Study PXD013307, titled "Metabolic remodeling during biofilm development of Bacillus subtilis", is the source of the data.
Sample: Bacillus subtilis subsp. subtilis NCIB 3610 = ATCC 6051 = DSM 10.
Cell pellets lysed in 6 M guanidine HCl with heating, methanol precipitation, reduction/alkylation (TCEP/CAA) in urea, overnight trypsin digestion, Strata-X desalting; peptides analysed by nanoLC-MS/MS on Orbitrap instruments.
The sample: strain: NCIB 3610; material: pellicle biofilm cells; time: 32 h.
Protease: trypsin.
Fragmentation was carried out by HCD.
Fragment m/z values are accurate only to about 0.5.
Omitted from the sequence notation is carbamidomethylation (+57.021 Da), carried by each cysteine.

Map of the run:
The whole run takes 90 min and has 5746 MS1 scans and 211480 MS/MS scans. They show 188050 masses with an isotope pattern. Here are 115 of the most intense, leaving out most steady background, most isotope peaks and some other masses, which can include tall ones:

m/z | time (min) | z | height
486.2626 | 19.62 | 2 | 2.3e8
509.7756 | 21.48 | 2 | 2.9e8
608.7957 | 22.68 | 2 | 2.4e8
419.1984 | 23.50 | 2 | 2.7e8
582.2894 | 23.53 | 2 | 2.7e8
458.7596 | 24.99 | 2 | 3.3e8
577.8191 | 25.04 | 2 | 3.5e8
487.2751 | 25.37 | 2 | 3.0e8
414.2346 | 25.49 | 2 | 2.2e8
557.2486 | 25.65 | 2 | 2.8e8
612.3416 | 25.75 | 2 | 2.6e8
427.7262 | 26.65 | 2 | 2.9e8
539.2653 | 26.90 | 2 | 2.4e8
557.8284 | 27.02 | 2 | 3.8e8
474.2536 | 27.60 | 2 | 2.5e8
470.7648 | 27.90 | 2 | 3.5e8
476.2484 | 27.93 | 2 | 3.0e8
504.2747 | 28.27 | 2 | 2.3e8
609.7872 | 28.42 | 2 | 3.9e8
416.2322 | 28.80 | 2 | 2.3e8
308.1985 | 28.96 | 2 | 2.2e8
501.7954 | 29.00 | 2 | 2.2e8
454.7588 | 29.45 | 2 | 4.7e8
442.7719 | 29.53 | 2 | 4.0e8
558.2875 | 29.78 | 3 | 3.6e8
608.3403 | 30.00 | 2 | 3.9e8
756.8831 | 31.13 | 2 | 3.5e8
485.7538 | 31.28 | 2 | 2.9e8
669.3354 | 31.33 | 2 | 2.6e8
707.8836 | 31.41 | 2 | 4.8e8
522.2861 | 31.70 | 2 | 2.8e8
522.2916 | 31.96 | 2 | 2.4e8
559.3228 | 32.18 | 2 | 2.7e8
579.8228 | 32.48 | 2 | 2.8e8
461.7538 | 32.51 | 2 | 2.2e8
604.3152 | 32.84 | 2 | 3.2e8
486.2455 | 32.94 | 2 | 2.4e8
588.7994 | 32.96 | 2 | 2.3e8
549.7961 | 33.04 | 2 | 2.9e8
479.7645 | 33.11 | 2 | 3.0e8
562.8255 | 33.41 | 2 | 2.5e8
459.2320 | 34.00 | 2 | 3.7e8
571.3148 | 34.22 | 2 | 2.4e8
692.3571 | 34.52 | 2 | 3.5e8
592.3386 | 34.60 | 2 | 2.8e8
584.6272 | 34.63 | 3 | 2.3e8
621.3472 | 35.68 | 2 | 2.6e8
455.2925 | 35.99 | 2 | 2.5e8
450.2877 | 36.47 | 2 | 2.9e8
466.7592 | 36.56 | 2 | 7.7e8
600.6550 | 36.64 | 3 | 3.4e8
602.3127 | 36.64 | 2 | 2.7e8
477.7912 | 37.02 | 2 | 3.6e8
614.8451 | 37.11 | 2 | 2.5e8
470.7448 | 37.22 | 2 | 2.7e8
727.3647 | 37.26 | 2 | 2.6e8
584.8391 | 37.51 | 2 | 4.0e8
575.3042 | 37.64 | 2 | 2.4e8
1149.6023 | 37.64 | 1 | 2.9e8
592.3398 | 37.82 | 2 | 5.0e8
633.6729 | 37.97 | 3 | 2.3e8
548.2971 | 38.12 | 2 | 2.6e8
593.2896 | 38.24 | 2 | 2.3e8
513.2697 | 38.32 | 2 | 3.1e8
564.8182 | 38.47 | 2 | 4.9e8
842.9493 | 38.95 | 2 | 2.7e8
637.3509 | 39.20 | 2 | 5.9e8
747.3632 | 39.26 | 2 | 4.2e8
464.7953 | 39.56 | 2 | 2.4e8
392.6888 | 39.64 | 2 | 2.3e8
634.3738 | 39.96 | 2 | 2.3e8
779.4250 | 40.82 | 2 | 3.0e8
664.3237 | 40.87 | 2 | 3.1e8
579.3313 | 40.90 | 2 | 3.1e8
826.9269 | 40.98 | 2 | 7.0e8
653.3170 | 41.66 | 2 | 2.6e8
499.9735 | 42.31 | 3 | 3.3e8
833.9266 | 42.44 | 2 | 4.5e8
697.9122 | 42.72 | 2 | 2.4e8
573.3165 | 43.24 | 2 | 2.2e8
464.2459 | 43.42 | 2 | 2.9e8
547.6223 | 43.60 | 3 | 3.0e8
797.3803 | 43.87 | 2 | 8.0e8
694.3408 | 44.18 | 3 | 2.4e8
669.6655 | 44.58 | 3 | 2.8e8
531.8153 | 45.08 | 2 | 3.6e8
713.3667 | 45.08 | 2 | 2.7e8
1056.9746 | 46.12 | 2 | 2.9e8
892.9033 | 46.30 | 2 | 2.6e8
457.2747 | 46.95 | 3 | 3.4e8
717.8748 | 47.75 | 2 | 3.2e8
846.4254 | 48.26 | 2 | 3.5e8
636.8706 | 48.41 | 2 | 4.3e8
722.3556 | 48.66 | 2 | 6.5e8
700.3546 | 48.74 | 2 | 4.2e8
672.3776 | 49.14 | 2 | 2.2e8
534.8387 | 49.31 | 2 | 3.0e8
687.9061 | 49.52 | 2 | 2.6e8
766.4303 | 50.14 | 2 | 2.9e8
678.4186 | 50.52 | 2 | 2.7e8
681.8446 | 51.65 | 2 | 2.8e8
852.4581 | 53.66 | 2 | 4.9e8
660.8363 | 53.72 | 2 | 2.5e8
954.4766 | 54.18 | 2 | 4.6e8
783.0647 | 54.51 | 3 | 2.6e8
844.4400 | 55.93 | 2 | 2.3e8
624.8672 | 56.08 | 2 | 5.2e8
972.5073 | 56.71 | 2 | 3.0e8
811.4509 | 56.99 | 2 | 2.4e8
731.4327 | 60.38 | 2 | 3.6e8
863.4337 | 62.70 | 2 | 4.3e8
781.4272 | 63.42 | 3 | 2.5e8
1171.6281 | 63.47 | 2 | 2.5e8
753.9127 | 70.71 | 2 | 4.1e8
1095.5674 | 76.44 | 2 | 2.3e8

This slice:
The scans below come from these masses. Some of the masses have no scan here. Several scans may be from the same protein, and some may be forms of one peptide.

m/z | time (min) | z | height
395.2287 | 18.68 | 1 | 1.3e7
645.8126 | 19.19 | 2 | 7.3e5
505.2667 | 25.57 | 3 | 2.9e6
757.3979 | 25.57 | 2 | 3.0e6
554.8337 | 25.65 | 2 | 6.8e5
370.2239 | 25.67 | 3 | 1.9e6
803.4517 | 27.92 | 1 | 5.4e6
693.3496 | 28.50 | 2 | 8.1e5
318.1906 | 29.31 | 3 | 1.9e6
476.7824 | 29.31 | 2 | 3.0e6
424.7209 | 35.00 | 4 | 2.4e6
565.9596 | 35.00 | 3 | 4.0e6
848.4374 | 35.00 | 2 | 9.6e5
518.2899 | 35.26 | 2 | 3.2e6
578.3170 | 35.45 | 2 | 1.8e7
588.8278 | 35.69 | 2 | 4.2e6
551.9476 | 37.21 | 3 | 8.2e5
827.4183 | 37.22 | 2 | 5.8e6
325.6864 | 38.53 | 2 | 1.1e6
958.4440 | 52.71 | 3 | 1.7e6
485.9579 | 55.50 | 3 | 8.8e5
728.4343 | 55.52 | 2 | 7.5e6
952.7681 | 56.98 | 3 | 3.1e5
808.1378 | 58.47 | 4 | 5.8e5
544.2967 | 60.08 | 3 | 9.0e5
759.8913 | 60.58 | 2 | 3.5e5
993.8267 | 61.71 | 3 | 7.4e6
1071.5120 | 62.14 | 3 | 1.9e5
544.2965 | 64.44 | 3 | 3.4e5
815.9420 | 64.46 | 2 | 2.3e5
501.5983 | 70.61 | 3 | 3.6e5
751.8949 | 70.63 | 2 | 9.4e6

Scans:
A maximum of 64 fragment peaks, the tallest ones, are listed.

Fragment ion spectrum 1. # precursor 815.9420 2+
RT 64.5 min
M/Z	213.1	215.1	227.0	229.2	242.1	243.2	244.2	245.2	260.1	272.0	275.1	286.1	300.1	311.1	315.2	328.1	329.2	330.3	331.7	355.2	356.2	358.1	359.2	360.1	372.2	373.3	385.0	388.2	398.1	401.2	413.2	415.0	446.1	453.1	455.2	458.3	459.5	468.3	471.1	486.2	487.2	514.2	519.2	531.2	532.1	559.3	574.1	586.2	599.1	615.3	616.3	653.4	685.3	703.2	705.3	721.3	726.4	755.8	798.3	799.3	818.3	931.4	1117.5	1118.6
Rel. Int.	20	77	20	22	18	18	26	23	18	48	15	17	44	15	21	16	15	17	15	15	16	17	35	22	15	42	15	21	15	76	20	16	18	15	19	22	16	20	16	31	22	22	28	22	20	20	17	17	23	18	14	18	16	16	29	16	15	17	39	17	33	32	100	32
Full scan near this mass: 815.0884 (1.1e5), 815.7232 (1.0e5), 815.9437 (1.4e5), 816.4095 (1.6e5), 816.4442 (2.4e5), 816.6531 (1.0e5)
Peak identities:
y2	275.1
y4	519.2
y6	705.3
y7	818.3
y8	931.4
y10	1117.5
y10^2+	559.3
b2	215.1
b3	272.0
b4	401.2
b5	514.2
y3-H2O	388.2
a3	244.2
a5	486.2
y10 isotope	1118.6
Interpretation: DVGEIGEILGELMKK
Assignment confidence: 99%
Protein: Uncharacterized protein YaaN (yaaN, P37535)

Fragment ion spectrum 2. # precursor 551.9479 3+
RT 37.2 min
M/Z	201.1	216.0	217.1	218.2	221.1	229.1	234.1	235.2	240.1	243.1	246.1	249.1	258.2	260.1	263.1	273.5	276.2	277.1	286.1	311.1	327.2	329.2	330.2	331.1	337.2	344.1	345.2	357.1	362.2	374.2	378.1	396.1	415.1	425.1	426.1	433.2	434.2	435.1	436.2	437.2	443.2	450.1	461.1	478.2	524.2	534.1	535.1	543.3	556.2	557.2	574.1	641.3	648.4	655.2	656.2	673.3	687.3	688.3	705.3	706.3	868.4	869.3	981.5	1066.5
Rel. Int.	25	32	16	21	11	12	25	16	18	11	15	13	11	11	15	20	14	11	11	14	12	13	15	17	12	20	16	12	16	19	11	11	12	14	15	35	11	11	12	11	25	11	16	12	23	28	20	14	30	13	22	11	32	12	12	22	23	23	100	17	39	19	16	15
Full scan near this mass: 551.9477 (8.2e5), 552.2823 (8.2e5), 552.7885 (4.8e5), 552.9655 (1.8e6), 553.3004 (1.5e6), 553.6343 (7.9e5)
Peak identities:
y2	234.1
y3	362.2
y4	433.2
y6	648.4
y7	705.3
y8	868.4
y9	981.5
y12^2+	641.3
b2	246.1
b3	374.2
b4	461.1
b6	673.3
y7-NH3	688.3
b3-NH3	357.1
b4-H2O	443.2
b6-NH3	656.2
a2	218.2
y3-H2O or y7-H2O^2+	344.1
y4 isotope	434.2
y7 isotope	706.3
y8 isotope	869.3
Interpretation: NMQSIVLYGSQAQSK
Assignment confidence: 99%
Protein: Uncharacterized protein YaaN (yaaN, P37535)

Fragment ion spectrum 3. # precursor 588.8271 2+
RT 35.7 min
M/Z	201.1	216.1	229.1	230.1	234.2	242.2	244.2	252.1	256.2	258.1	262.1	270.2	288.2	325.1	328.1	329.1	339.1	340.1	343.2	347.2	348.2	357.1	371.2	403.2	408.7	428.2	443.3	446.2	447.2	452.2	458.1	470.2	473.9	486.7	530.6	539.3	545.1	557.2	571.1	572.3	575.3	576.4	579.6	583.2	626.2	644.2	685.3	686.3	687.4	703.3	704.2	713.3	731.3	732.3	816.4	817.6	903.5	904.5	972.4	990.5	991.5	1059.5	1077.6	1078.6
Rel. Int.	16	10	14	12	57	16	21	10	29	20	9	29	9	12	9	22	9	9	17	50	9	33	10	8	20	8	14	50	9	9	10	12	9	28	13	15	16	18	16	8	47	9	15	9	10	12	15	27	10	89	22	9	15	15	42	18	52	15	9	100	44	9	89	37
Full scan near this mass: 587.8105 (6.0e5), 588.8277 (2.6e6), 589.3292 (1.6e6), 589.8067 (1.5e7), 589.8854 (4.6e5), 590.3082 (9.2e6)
Peak identities:
y2	234.2
y3	347.2
y4	446.2
y5	575.3
y5^2+	288.2
y6	703.3
y7	816.4
y7^2+	408.7
y8	903.5
y8^2+	452.2
y9	990.5
y10	1077.6
y10^2+	539.3
b7	731.3
y2-H2O	216.1
y3-H2O	329.1
y4-H2O	428.2
y5-H2O	557.2
y6-NH3	686.3
y10-H2O	1059.5
b3-H2O	256.2
b7-H2O	713.3
b4-H2O or y6-H2O^2+	343.2
precursor-H2O^2+	579.6
y4 isotope	447.2
y5 isotope	576.4
y6-NH3 isotope	687.4
y6 isotope	704.2
y8 isotope	904.5
y9 isotope	991.5
y10 isotope	1078.6
Interpretation: VSSSLQEVLSK
Assignment confidence: 99%
Protein: Uncharacterized protein YaaN (yaaN, P37535)

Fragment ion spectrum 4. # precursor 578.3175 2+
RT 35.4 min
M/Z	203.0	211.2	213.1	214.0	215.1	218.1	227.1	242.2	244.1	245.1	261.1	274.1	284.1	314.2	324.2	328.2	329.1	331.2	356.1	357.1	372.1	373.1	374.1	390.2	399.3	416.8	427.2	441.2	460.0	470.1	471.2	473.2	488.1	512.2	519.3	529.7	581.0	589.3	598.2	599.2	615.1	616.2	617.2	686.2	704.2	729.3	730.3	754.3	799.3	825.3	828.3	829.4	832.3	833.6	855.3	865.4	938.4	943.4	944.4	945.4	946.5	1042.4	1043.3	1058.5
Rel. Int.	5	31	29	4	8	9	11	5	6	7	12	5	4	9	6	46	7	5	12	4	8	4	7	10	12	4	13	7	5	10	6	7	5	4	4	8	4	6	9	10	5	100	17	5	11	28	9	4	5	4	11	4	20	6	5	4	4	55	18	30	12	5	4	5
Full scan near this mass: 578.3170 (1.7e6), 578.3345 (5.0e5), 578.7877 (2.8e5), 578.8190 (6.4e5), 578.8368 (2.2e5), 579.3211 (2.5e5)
Peak identities:
y2	261.1
y3	390.2
y4	519.3
y5	616.2
y6	729.3
y7	828.3
y8	943.4
b2	213.1
b3	328.2
b4	427.2
y2-NH3	244.1
y3-H2O	372.1
y5-H2O	598.2
y5-NH3	599.2
y6-H2O^2+	356.1
a4	399.3
y5 isotope	617.2
y6 isotope	730.3
y7 isotope	829.4
y8 isotope	944.4
Interpretation: LVDVLPEENK
Assignment confidence: 99%
Protein: Uncharacterized protein YaaN (yaaN, P37535)

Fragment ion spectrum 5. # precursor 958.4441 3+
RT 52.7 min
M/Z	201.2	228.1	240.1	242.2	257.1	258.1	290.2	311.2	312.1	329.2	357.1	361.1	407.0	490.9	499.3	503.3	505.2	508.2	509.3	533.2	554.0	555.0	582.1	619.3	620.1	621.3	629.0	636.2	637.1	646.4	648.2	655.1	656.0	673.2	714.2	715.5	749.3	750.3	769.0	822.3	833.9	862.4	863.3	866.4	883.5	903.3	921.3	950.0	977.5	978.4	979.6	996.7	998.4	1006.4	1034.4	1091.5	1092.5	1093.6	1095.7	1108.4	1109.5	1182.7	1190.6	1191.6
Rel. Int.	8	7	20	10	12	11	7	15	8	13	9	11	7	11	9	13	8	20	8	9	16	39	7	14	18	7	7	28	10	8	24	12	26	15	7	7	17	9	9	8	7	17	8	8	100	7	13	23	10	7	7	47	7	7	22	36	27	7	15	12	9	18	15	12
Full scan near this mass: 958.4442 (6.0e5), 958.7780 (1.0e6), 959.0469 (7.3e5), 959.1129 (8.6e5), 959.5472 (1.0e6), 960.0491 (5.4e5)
Peak identities:
y2	290.2
y3	361.1
y4	508.2
y5	636.2
y6	749.3
y7	862.4
y8	977.5
y9	1091.5
y10	1190.6
b2	257.1
b9^2+	499.3
b11^2+	629.0
b13^2+	714.2
b18^2+	1006.4
b2-NH3	240.1
b3-NH3	311.2
b10-NH3	1108.4
b14-H2O^2+	769.0
y4 isotope	509.3
y5 isotope	637.1
y6 isotope	750.3
y7 isotope	863.3
y8 isotope	978.4
y9 isotope	1092.5
b10-NH3 isotope	1109.5
y10 isotope	1191.6
Interpretation: QQAESSDHNQMAVQEVNDLIQFADR
Assignment confidence: 99%
Protein: Uncharacterized protein YaaN (yaaN, P37535)

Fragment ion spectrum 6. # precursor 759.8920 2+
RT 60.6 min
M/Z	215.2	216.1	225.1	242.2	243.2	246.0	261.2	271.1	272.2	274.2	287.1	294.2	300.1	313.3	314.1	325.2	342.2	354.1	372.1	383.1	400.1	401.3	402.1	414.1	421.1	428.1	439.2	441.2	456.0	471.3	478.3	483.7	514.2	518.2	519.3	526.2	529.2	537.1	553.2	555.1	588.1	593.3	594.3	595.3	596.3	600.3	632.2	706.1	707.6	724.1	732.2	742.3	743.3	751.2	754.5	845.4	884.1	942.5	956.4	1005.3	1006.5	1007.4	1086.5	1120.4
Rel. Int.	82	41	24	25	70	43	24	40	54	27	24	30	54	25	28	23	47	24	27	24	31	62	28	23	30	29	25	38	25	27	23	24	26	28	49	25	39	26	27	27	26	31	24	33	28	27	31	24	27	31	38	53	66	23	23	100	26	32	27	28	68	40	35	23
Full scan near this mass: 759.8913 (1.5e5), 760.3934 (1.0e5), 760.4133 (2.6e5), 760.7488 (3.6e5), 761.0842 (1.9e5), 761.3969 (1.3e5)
Against scan 1, the neutral mass is about 112.10 Da lighter. The peaks in common include scan 1's b2, b3, b4 and b5. Shifted by that mass: that scan's y6 to 593.3 (y5 here).
Peak identities:
y2	294.2
y5	593.3
b2	215.2
b3	272.2
b4	401.3
b5	514.2
y4-H2O	518.2
b4-H2O	383.1
b6-H2O	553.2
precursor-H2O^2+	751.2
Interpretation: DVGEIGEILGELM(+15.99)K
Assignment confidence: 98%
Protein: Uncharacterized protein YaaN (yaaN, P37535)

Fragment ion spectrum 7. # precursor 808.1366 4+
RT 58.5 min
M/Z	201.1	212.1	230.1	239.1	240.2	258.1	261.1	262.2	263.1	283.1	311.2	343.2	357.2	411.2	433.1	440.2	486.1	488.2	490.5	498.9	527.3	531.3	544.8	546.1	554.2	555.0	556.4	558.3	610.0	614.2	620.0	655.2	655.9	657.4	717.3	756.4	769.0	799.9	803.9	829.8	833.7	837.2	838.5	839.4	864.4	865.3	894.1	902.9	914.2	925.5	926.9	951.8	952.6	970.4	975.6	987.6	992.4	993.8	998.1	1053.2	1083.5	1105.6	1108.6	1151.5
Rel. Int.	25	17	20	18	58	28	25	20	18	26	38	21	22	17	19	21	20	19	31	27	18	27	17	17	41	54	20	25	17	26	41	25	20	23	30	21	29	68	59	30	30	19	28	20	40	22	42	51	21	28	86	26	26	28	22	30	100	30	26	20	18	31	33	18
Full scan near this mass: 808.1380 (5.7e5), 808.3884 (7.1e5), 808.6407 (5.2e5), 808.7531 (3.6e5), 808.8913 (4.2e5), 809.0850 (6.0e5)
Compared with scan 5, this peptide measures about 356.21 Da heavier. Shifted by that mass: scan 5's y3 to 717.3 (y6 here), y4 to 864.4 (y7 here), y5 to 992.4 (y8 here), y6 to 1105.6 (y9 here).
Peak identities:
y4	531.3
y6	717.3
y7	864.4
y8	992.4
y9	1105.6
y10^2+	610.0
y14^2+	838.5
y15^2+	902.9
y16^2+	951.8
y17^2+	987.6
y18^2+	1053.2
y3-H2O	357.2
b2-H2O	239.1
b4-NH3	440.2
b6-NH3	614.2
precursor-H2O^4+	803.9
y7 isotope	865.3
Interpretation: QQAESSDHNQMAVQEVNDLIQFADRLDK
Assignment confidence: 99%
Protein: Uncharacterized protein YaaN (yaaN, P37535)

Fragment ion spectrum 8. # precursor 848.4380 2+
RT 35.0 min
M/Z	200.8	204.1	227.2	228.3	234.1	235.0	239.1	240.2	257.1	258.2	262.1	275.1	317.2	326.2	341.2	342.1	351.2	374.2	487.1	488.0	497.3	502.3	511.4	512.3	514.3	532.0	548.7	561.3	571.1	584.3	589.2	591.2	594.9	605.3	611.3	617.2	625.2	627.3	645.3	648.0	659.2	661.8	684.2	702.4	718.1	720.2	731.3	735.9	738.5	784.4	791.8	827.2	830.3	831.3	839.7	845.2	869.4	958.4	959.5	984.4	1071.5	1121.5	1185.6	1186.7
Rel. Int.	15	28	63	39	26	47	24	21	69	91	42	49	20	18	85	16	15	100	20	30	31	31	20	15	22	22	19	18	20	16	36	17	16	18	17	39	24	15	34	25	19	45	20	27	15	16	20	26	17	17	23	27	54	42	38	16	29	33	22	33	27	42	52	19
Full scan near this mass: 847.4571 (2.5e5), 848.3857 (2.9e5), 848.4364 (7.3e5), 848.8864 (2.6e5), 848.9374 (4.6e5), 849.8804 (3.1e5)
Peak identities:
y2	275.1
y3	374.2
y4	511.4
y5	625.2
y6	738.5
y7	869.4
y8	984.4
y9	1121.5
y9^2+	561.3
y13^2+	791.8
b2	227.2
b3	341.2
b8	958.4
b9	1071.5
b10	1185.6
b11^2+	661.8
y2-H2O	257.1
precursor-H2O^2+	839.7
b8 isotope	959.5
b10 isotope	1186.7
Interpretation: LLNFSHDMINHVQK
Assignment confidence: 99%
Protein: Uncharacterized protein YaaN (yaaN, P37535)

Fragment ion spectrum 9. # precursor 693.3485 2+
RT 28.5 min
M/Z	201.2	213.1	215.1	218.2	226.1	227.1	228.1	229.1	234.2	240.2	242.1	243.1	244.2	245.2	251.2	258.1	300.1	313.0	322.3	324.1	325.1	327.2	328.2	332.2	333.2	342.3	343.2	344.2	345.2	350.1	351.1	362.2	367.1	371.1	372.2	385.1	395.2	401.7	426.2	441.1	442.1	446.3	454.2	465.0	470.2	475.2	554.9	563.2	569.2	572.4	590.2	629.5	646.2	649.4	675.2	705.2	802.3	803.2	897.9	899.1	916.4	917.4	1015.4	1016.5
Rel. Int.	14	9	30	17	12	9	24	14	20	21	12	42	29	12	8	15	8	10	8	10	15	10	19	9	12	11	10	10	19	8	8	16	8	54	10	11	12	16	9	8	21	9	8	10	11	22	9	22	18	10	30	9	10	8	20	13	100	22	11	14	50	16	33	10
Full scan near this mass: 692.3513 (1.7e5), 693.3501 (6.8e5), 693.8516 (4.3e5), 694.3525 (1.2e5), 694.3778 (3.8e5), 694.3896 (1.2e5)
Peak identities:
y2	234.2
y3	362.2
y4	475.2
y5	590.2
y6	705.2
y7	802.3
y7^2+	401.7
y8	916.4
y9	1015.4
b2	243.1
b3	371.1
b4	470.2
a2	215.1
b3 isotope	372.2
y7 isotope	803.2
y8 isotope	917.4
y9 isotope	1016.5
Interpretation: LEQVNPDDLQSK
Assignment confidence: 99%
Protein: Uncharacterized protein YaaN (yaaN, P37535)

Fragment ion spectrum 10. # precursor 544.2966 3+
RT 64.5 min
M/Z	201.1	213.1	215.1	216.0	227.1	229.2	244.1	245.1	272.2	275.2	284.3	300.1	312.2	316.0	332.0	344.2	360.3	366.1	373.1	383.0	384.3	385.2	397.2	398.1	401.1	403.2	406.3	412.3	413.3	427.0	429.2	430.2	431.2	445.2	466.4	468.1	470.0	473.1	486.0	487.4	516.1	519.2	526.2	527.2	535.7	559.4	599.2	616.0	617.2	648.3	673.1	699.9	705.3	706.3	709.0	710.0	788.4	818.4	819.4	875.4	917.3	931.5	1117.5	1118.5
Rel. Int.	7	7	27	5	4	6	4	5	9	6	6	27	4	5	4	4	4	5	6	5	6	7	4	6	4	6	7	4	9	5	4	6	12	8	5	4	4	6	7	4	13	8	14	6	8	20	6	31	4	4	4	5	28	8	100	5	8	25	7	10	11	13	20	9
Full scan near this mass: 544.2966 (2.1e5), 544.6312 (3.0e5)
The same neutral mass as scan 1, at another charge and at about the same time. The peaks in common include that scan's b4, y2, y4, y6, y7, y8, y10 and y10^2+.
Peak identities:
y2	275.2
y3	406.3
y4	519.2
y5	648.3
y6	705.3
y7	818.4
y8	931.5
y8^2+	466.4
y10	1117.5
y10^2+	559.4
y11^2+	616.0
y13^2+	709.0
b2	215.1
b3	272.2
b4	401.1
b4-H2O	383.0
a3	244.1
y6 isotope	706.3
y7 isotope	819.4
y10 isotope	1118.5
Interpretation: DVGEIGEILGELMKK
Assignment confidence: 99%
Protein: Uncharacterized protein YaaN (yaaN, P37535)

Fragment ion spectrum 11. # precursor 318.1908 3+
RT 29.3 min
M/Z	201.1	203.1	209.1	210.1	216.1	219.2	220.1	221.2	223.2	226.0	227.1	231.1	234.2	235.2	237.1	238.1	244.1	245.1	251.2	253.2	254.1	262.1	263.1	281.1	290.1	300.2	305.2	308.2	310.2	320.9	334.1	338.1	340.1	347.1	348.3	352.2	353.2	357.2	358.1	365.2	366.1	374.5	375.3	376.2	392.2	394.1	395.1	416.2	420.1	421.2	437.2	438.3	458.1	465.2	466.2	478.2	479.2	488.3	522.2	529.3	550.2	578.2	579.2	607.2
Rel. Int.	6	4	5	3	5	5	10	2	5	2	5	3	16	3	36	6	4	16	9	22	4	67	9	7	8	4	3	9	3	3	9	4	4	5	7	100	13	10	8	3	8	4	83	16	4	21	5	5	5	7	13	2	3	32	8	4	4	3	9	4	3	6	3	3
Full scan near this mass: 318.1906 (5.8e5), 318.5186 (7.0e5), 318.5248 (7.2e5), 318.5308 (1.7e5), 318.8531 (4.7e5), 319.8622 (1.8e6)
Peak identities:
y2	262.1
y3	375.3
y4	488.3
b2	237.1
b3	352.2
b4	465.2
b5	578.2
b5^2+	290.1
b3-H2O	334.1
y2-NH3 or y4^2+	245.1
b3 isotope	353.2
y3 isotope	376.2
b4 isotope	466.2
Interpretation: VHDLLLSR
Assignment confidence: 99%
Protein: Uncharacterized protein YaaN (yaaN, P37535)

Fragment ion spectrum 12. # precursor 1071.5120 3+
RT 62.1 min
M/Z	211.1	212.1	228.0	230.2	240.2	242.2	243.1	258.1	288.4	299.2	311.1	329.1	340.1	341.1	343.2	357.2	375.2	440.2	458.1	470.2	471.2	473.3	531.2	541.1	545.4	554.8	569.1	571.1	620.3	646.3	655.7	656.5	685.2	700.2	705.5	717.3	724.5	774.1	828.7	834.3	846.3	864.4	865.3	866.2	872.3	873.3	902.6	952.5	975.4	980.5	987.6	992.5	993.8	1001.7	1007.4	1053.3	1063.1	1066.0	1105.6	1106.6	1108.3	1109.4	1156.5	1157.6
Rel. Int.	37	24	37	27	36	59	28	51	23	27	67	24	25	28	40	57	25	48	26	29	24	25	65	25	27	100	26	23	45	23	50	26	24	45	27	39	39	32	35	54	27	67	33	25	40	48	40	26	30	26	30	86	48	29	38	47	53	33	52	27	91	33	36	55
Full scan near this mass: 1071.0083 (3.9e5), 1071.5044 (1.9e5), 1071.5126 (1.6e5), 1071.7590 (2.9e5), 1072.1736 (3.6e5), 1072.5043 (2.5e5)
Against scan 7, this peptide measures about 17.00 Da lighter. Shared peaks include that scan's y4, y6, y7, y8, y9, y15^2+, y17^2+ and y18^2+.
Peak identities:
y3	375.2
y4	531.2
y5	646.3
y6	717.3
y7	864.4
y8	992.5
y9	1105.6
y12^2+	724.5
y13^2+	774.1
y15^2+	902.6
y17^2+	987.6
y18^2+	1053.3
b2	240.2
b3	311.1
b4	440.2
b9	980.5
b10	1108.3
b10^2+	554.8
b11^2+	620.3
b12^2+	655.7
b13^2+	705.5
b15^2+	834.3
y8-NH3	975.4
y7 isotope	865.3
y9 isotope	1106.6
b10 isotope	1109.4
Interpretation: (-17.03)-QQAESSDHNQMAVQEVNDLIQFADRLDK
Assignment confidence: 90%
Protein: Uncharacterized protein YaaN (yaaN, P37535)

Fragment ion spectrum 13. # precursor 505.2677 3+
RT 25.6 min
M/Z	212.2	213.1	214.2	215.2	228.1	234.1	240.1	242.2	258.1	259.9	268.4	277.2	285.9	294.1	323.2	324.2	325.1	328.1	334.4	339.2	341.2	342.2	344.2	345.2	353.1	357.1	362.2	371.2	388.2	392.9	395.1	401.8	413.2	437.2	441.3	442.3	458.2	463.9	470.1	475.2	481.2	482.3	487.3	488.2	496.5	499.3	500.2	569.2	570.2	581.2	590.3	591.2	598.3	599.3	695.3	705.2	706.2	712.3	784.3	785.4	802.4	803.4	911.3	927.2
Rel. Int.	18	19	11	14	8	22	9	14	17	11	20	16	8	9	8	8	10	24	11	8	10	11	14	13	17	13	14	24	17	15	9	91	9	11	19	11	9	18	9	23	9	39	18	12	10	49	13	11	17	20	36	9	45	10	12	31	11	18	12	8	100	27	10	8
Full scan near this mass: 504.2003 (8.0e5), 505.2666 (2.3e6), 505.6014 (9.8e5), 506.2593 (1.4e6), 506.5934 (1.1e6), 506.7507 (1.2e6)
Against scan 9, this peptide measures about 128.10 Da heavier. Shared peaks include scan 9's y2, y3, y4, y5, y6, y7 and y7^2+. Shifted by that mass: scan 9's b2 to 371.2 (b3 here), b4 to 598.3 (b5 here).
Peak identities:
y2	234.1
y3	362.2
y4	475.2
y5	590.3
y6	705.2
y7	802.4
y7^2+	401.8
b2	242.2
b3	371.2
b5	598.3
b6	712.3
y4-NH3	458.2
b4-NH3	482.3
b5-NH3	581.2
y3-H2O or y6-H2O^2+	344.2
y6^2+ or b3-H2O	353.1
y5 isotope	591.2
b5 isotope	599.3
y6 isotope	706.2
y7 isotope	803.4
Interpretation: KLEQVNPDDLQSK
Assignment confidence: 99%
Protein: Uncharacterized protein YaaN (yaaN, P37535)

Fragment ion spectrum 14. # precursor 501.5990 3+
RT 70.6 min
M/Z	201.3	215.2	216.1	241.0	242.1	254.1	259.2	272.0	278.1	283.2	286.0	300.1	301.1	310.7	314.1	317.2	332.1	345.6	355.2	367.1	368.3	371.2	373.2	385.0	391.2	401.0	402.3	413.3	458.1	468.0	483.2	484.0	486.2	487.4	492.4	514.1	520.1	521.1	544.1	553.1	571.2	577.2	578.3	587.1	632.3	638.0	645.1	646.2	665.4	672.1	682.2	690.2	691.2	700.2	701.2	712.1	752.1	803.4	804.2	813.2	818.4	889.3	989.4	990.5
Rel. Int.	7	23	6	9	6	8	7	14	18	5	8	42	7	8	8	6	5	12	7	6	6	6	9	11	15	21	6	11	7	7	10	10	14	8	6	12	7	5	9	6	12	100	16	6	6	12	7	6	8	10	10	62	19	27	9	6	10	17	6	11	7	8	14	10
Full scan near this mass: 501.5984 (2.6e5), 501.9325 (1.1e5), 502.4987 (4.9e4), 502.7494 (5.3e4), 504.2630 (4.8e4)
Against scan 6, the neutral mass is about 15.99 Da lighter. The peaks in common include scan 6's b3, b4 and b5. Shifted by that mass: scan 6's y2 to 278.1, y5 to 577.2.
Peak identities:
y2	278.1
y3	391.2
y4	520.1
y5	577.2
y6	690.2
y6^2+	345.6
y7	803.4
y7^2+	402.3
y9	989.4
b3	272.0
b4	401.0
b5	514.1
b6	571.2
b7	700.2
b8	813.2
b6-H2O	553.1
b7-H2O	682.2
b10-H2O^2+	483.2
y9-H2O^2+ or a5	486.2
y5 isotope	578.3
y6 isotope	691.2
b7 isotope	701.2
y9 isotope	990.5
Interpretation: DVGEIGEILGELMK
Assignment confidence: 99%
Protein: Uncharacterized protein YaaN (yaaN, P37535)

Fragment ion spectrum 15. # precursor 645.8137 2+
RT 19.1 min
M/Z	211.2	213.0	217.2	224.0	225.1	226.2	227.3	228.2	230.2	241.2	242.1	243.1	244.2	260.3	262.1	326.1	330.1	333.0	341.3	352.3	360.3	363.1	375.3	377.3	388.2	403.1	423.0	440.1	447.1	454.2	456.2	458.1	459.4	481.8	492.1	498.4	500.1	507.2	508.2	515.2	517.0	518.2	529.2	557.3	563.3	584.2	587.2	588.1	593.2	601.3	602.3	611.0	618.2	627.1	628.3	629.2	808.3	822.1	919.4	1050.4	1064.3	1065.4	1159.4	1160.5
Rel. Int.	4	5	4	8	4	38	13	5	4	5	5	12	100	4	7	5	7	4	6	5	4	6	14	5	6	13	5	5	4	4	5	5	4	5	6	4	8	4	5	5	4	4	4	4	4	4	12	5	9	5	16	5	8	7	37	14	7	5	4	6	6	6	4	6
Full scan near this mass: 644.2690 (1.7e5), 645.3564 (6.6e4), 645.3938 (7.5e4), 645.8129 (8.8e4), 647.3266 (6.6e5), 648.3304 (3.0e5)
Peak identities: none made
Interpretation: unassigned

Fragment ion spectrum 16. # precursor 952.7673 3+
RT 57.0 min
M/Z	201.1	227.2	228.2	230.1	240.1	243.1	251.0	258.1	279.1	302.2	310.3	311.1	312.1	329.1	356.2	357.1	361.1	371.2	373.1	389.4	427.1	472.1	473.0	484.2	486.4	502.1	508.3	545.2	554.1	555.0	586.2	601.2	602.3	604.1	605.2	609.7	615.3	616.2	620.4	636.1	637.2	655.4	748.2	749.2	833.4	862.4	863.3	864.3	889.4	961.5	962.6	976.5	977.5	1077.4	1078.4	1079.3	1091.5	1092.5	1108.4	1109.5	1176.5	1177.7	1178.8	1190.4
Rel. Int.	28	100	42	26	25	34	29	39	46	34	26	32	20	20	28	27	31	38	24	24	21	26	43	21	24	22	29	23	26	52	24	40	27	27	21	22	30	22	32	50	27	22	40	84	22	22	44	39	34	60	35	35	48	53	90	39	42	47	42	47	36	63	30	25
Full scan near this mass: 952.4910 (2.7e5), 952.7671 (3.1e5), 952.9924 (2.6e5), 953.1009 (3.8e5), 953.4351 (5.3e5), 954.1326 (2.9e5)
Against scan 5, this peptide measures about 17.03 Da lighter. Shared peaks include that scan's y3, y4, y5, y6, y7, y8, y9 and y10. Moved by the same mass, divided by the ion's charge: that scan's b2 to 240.1, b11^2+ to 620.4.
Peak identities:
y3	361.1
y4	508.3
y5	636.1
y6	749.2
y7	862.4
y8	977.5
y9	1091.5
y10	1190.4
b2	240.1
b3	311.1
b10	1108.4
b11^2+	620.4
a6	586.2
y5 isotope	637.2
Interpretation: (-17.03)-QQAESSDHNQMAVQEVNDLIQFADR
Assignment confidence: 99%
Protein: Uncharacterized protein YaaN (yaaN, P37535)

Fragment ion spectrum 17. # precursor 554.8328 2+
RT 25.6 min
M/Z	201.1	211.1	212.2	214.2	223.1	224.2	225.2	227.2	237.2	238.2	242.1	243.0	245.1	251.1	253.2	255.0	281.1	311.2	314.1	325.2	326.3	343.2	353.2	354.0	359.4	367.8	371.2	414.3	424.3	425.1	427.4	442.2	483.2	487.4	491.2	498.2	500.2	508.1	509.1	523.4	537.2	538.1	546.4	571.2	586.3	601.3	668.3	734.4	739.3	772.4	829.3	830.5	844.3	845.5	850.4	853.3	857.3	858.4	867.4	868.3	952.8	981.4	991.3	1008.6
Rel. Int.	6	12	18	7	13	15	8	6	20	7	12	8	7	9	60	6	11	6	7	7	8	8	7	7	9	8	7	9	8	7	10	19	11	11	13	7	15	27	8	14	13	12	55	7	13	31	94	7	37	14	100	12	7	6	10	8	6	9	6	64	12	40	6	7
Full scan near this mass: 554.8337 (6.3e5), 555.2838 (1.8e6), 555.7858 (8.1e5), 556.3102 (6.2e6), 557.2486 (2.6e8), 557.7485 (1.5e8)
Peak identities:
y5	601.3
y7	853.3
y7^2+	427.4
b4	508.1
b6	734.4
b7^2+	424.3
b4-NH3	491.2
b7-H2O	829.3
b4 isotope	509.1
Interpretation: RVHDLLLSR
Assignment confidence: 90%
Protein: Uncharacterized protein YaaN (yaaN, P37535)

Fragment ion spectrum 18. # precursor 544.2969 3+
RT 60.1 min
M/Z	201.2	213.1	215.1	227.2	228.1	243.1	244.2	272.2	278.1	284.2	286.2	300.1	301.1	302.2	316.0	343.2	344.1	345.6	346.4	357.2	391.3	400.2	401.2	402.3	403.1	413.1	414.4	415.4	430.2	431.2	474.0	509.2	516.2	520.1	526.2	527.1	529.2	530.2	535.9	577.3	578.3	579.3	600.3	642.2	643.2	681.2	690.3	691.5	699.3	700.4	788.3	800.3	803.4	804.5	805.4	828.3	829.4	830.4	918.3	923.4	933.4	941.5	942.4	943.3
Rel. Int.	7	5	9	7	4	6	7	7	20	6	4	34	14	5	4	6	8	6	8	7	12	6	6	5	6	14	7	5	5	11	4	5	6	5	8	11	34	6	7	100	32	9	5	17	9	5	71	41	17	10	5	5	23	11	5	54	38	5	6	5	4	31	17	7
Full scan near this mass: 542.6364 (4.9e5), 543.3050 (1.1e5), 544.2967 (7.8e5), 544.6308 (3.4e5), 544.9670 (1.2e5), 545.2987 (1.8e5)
Relative to scan 14, the neutral mass is about 128.09 Da heavier. Recurring here: that scan's y2, y3, y4, y5, y6, y6^2+ and y7. Moved by the same mass: scan 14's b3 to 400.2 (b4 here), b4 to 529.2 (b5 here), b5 to 642.2 (b6 here), b6 to 699.3 (b7 here), b7 to 828.3 (b8 here).
Peak identities:
y2	278.1
y3	391.3
y4	520.1
y5	577.3
y6	690.3
y6^2+	345.6
y7	803.4
b2	244.2
b3	343.2
b4	400.2
b5	529.2
b6	642.2
b7	699.3
b8	828.3
b9	941.5
b9-H2O	923.4
b5 isotope	530.2
y5 isotope	578.3
b6 isotope	643.2
b7 isotope	700.4
y7 isotope	804.5
b9 isotope	942.4
Interpretation: KDVGEIGEILGELMK
Assignment confidence: 99%
Protein: Uncharacterized protein YaaN (yaaN, P37535)

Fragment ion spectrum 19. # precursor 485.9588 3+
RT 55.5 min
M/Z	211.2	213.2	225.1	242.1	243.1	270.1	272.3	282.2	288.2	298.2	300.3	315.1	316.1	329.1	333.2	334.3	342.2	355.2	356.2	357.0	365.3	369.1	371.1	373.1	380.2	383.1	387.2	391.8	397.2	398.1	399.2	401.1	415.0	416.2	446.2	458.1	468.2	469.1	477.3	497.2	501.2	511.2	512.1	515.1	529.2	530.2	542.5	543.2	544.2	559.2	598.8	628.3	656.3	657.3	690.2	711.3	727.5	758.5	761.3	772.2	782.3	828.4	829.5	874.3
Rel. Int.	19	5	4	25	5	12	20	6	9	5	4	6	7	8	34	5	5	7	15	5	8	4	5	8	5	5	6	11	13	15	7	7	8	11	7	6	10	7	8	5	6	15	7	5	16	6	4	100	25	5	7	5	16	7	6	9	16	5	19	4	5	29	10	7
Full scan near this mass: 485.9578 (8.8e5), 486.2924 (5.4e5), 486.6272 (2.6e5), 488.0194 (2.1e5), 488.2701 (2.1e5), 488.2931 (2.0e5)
Peak identities:
y2	333.2
y3	446.2
y4	543.2
y4^2+	272.3
y5	656.3
y6	727.5
y7	828.4
y7^2+	415.0
b2	242.1
b3	329.1
b4	416.2
b5	529.2
b6	628.3
b7^2+	365.3
y2-NH3	316.1
b2-NH3	225.1
b4-H2O	398.1
b5-H2O	511.2
b7-H2O	711.3
b8-H2O	782.3
b8-H2O^2+	391.8
b5 isotope	530.2
y4 isotope	544.2
y5 isotope	657.3
y7 isotope	829.5
Interpretation: IQSSIVTAIPLWK
Assignment confidence: 99%
Protein: Uncharacterized protein YaaN (yaaN, P37535)

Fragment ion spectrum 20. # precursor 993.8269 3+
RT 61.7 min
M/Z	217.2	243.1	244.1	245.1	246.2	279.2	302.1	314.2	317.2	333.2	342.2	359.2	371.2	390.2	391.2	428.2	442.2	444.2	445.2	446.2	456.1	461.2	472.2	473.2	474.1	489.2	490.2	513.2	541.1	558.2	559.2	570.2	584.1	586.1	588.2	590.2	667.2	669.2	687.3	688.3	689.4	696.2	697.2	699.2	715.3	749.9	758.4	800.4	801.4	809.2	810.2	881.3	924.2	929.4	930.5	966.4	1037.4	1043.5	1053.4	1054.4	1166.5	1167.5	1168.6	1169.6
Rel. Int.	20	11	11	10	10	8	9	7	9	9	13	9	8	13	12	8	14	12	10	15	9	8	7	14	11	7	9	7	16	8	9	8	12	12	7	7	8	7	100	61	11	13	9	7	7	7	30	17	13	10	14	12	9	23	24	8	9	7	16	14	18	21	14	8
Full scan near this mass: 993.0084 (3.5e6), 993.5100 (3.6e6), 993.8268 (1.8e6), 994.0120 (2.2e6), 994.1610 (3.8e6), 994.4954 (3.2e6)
Peak identities:
y2	246.2
y3	317.2
y4	446.2
y6	590.2
y7	687.3
y8	800.4
y9	929.4
b5	559.2
b6	696.2
b8	924.2
b9	1053.4
b10	1166.5
y4-H2O	428.2
y7-H2O	669.2
b5-H2O	541.1
Interpretation: DQSDLHIDELLADPFGGNIEIPGSEAVK
Assignment confidence: 99%
Protein: Uncharacterized protein YaaN (yaaN, P37535)

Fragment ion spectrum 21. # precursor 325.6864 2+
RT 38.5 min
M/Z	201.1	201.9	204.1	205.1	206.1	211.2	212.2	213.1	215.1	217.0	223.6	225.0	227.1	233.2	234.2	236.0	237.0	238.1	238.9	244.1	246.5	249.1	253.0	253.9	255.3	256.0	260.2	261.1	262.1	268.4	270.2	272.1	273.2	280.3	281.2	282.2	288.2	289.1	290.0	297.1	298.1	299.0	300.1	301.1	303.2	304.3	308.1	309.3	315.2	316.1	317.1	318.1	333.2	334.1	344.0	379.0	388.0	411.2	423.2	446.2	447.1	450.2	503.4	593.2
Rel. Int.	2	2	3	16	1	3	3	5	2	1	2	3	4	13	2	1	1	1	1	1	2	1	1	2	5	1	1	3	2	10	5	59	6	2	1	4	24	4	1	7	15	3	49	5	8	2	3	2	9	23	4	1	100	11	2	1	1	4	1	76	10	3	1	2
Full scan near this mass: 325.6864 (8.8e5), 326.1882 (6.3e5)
Peak identities: none made
Interpretation: unidentified

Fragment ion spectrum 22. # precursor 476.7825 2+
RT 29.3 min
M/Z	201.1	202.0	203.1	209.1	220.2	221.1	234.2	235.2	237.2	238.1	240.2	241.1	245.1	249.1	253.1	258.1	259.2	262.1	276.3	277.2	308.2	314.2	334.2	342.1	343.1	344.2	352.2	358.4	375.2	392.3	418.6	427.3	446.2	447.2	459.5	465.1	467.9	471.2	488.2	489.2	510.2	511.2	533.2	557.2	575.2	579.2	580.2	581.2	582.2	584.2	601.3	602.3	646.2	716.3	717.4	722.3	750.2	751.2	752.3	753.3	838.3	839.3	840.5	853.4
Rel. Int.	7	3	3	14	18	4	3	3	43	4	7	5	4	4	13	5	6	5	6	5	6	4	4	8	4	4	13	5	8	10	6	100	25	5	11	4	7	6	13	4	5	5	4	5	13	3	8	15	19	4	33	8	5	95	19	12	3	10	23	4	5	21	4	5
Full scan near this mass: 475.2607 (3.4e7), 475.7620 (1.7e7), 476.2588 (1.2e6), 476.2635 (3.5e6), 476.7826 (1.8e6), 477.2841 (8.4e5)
The same neutral mass as scan 11, at another charge and at about the same time. Recurring here: scan 11's b2, b3, b4, y2, y3 and y4.
Peak identities:
y2	262.1
y3	375.2
y4	488.2
y5	601.3
y6	716.3
y7	853.4
y7^2+	427.3
b2	237.2
b3	352.2
b4	465.1
y4-NH3	471.2
b3-H2O	334.2
a2	209.1
y4 isotope	489.2
y5 isotope	602.3
y6 isotope	717.4
Interpretation: VHDLLLSR
Assignment confidence: 99%
Protein: Uncharacterized protein YaaN (yaaN, P37535)

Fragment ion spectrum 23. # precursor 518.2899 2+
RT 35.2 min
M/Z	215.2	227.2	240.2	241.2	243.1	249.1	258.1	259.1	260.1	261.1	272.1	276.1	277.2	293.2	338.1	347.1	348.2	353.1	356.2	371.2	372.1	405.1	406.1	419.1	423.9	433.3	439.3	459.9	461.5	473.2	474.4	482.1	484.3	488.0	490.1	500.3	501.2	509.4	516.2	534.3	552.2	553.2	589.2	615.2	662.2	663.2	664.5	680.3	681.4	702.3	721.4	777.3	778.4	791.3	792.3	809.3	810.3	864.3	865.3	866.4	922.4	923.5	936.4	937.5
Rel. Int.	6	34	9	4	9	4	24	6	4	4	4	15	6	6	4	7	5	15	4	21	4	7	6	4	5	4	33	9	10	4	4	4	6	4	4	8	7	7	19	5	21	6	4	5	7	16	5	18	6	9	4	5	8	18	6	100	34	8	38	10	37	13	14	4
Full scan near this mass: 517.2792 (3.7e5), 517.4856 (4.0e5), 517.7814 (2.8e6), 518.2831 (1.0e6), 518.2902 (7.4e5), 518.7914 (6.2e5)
Peak identities:
y2	276.1
y3	439.3
y4	552.2
y5	680.3
y6	809.3
y6^2+	405.1
y7	922.4
b2	227.2
b3	356.2
b4	484.3
y2-H2O	258.1
y4-H2O	534.3
y5-NH3	663.2
y6-H2O	791.3
b3-H2O	338.1
y4 isotope	553.2
y5 isotope	681.4
y6 isotope	810.3
y7 isotope	923.5
Interpretation: LLEQLYEK
Assignment confidence: 99%
Protein: Uncharacterized protein YaaN (yaaN, P37535)

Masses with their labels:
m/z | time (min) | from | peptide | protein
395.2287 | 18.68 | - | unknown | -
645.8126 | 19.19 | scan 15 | unknown | -
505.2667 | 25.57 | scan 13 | KLEQVNPDDLQSK | yaaN
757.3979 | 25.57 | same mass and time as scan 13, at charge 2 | KLEQVNPDDLQSK | yaaN
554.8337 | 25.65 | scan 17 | RVHDLLLSR | yaaN
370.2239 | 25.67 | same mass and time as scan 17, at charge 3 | RVHDLLLSR | yaaN
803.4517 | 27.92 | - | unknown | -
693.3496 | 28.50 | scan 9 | LEQVNPDDLQSK | yaaN
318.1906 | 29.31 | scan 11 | VHDLLLSR | yaaN
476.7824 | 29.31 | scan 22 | VHDLLLSR | yaaN
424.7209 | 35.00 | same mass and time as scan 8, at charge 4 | LLNFSHDMINHVQK | yaaN
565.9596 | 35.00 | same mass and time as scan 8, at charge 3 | LLNFSHDMINHVQK | yaaN
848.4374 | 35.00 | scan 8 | LLNFSHDMINHVQK | yaaN
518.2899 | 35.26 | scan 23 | LLEQLYEK | yaaN
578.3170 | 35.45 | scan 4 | LVDVLPEENK | yaaN
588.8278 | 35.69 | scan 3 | VSSSLQEVLSK | yaaN
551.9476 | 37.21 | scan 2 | NMQSIVLYGSQAQSK | yaaN
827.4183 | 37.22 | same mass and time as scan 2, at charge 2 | NMQSIVLYGSQAQSK | yaaN
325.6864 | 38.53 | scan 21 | unknown | -
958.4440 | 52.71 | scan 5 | QQAESSDHNQMAVQEVNDLIQFADR | yaaN
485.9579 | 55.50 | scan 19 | IQSSIVTAIPLWK | yaaN
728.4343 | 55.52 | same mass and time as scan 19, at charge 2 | IQSSIVTAIPLWK | yaaN
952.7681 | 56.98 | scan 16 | (-17.03)-QQAESSDHNQMAVQEVNDLIQFADR | yaaN
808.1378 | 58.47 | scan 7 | QQAESSDHNQMAVQEVNDLIQFADRLDK | yaaN
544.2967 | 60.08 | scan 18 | KDVGEIGEILGELMK | yaaN
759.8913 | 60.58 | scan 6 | DVGEIGEILGELM(+15.99)K | yaaN
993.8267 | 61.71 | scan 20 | DQSDLHIDELLADPFGGNIEIPGSEAVK | yaaN
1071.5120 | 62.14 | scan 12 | (-17.03)-QQAESSDHNQMAVQEVNDLIQFADRLDK | yaaN
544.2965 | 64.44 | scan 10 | DVGEIGEILGELMKK | yaaN
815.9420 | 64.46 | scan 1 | DVGEIGEILGELMKK | yaaN
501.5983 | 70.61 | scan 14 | DVGEIGEILGELMK | yaaN
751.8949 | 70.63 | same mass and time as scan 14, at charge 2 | DVGEIGEILGELMK | yaaN

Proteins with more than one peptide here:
- Scans 1, 2, 3, 4, 5, 6, 7, 8, 9, 10, 11, 12, 13, 14, 16, 17, 18, 19, 20, 22 and 23: 16 peptides of Uncharacterized protein YaaN (yaaN, P37535). These scans cover residues 4-31, 39-48, 62-118, 130-140, 168-175, 207-243 and 267-279 of its 386 residues.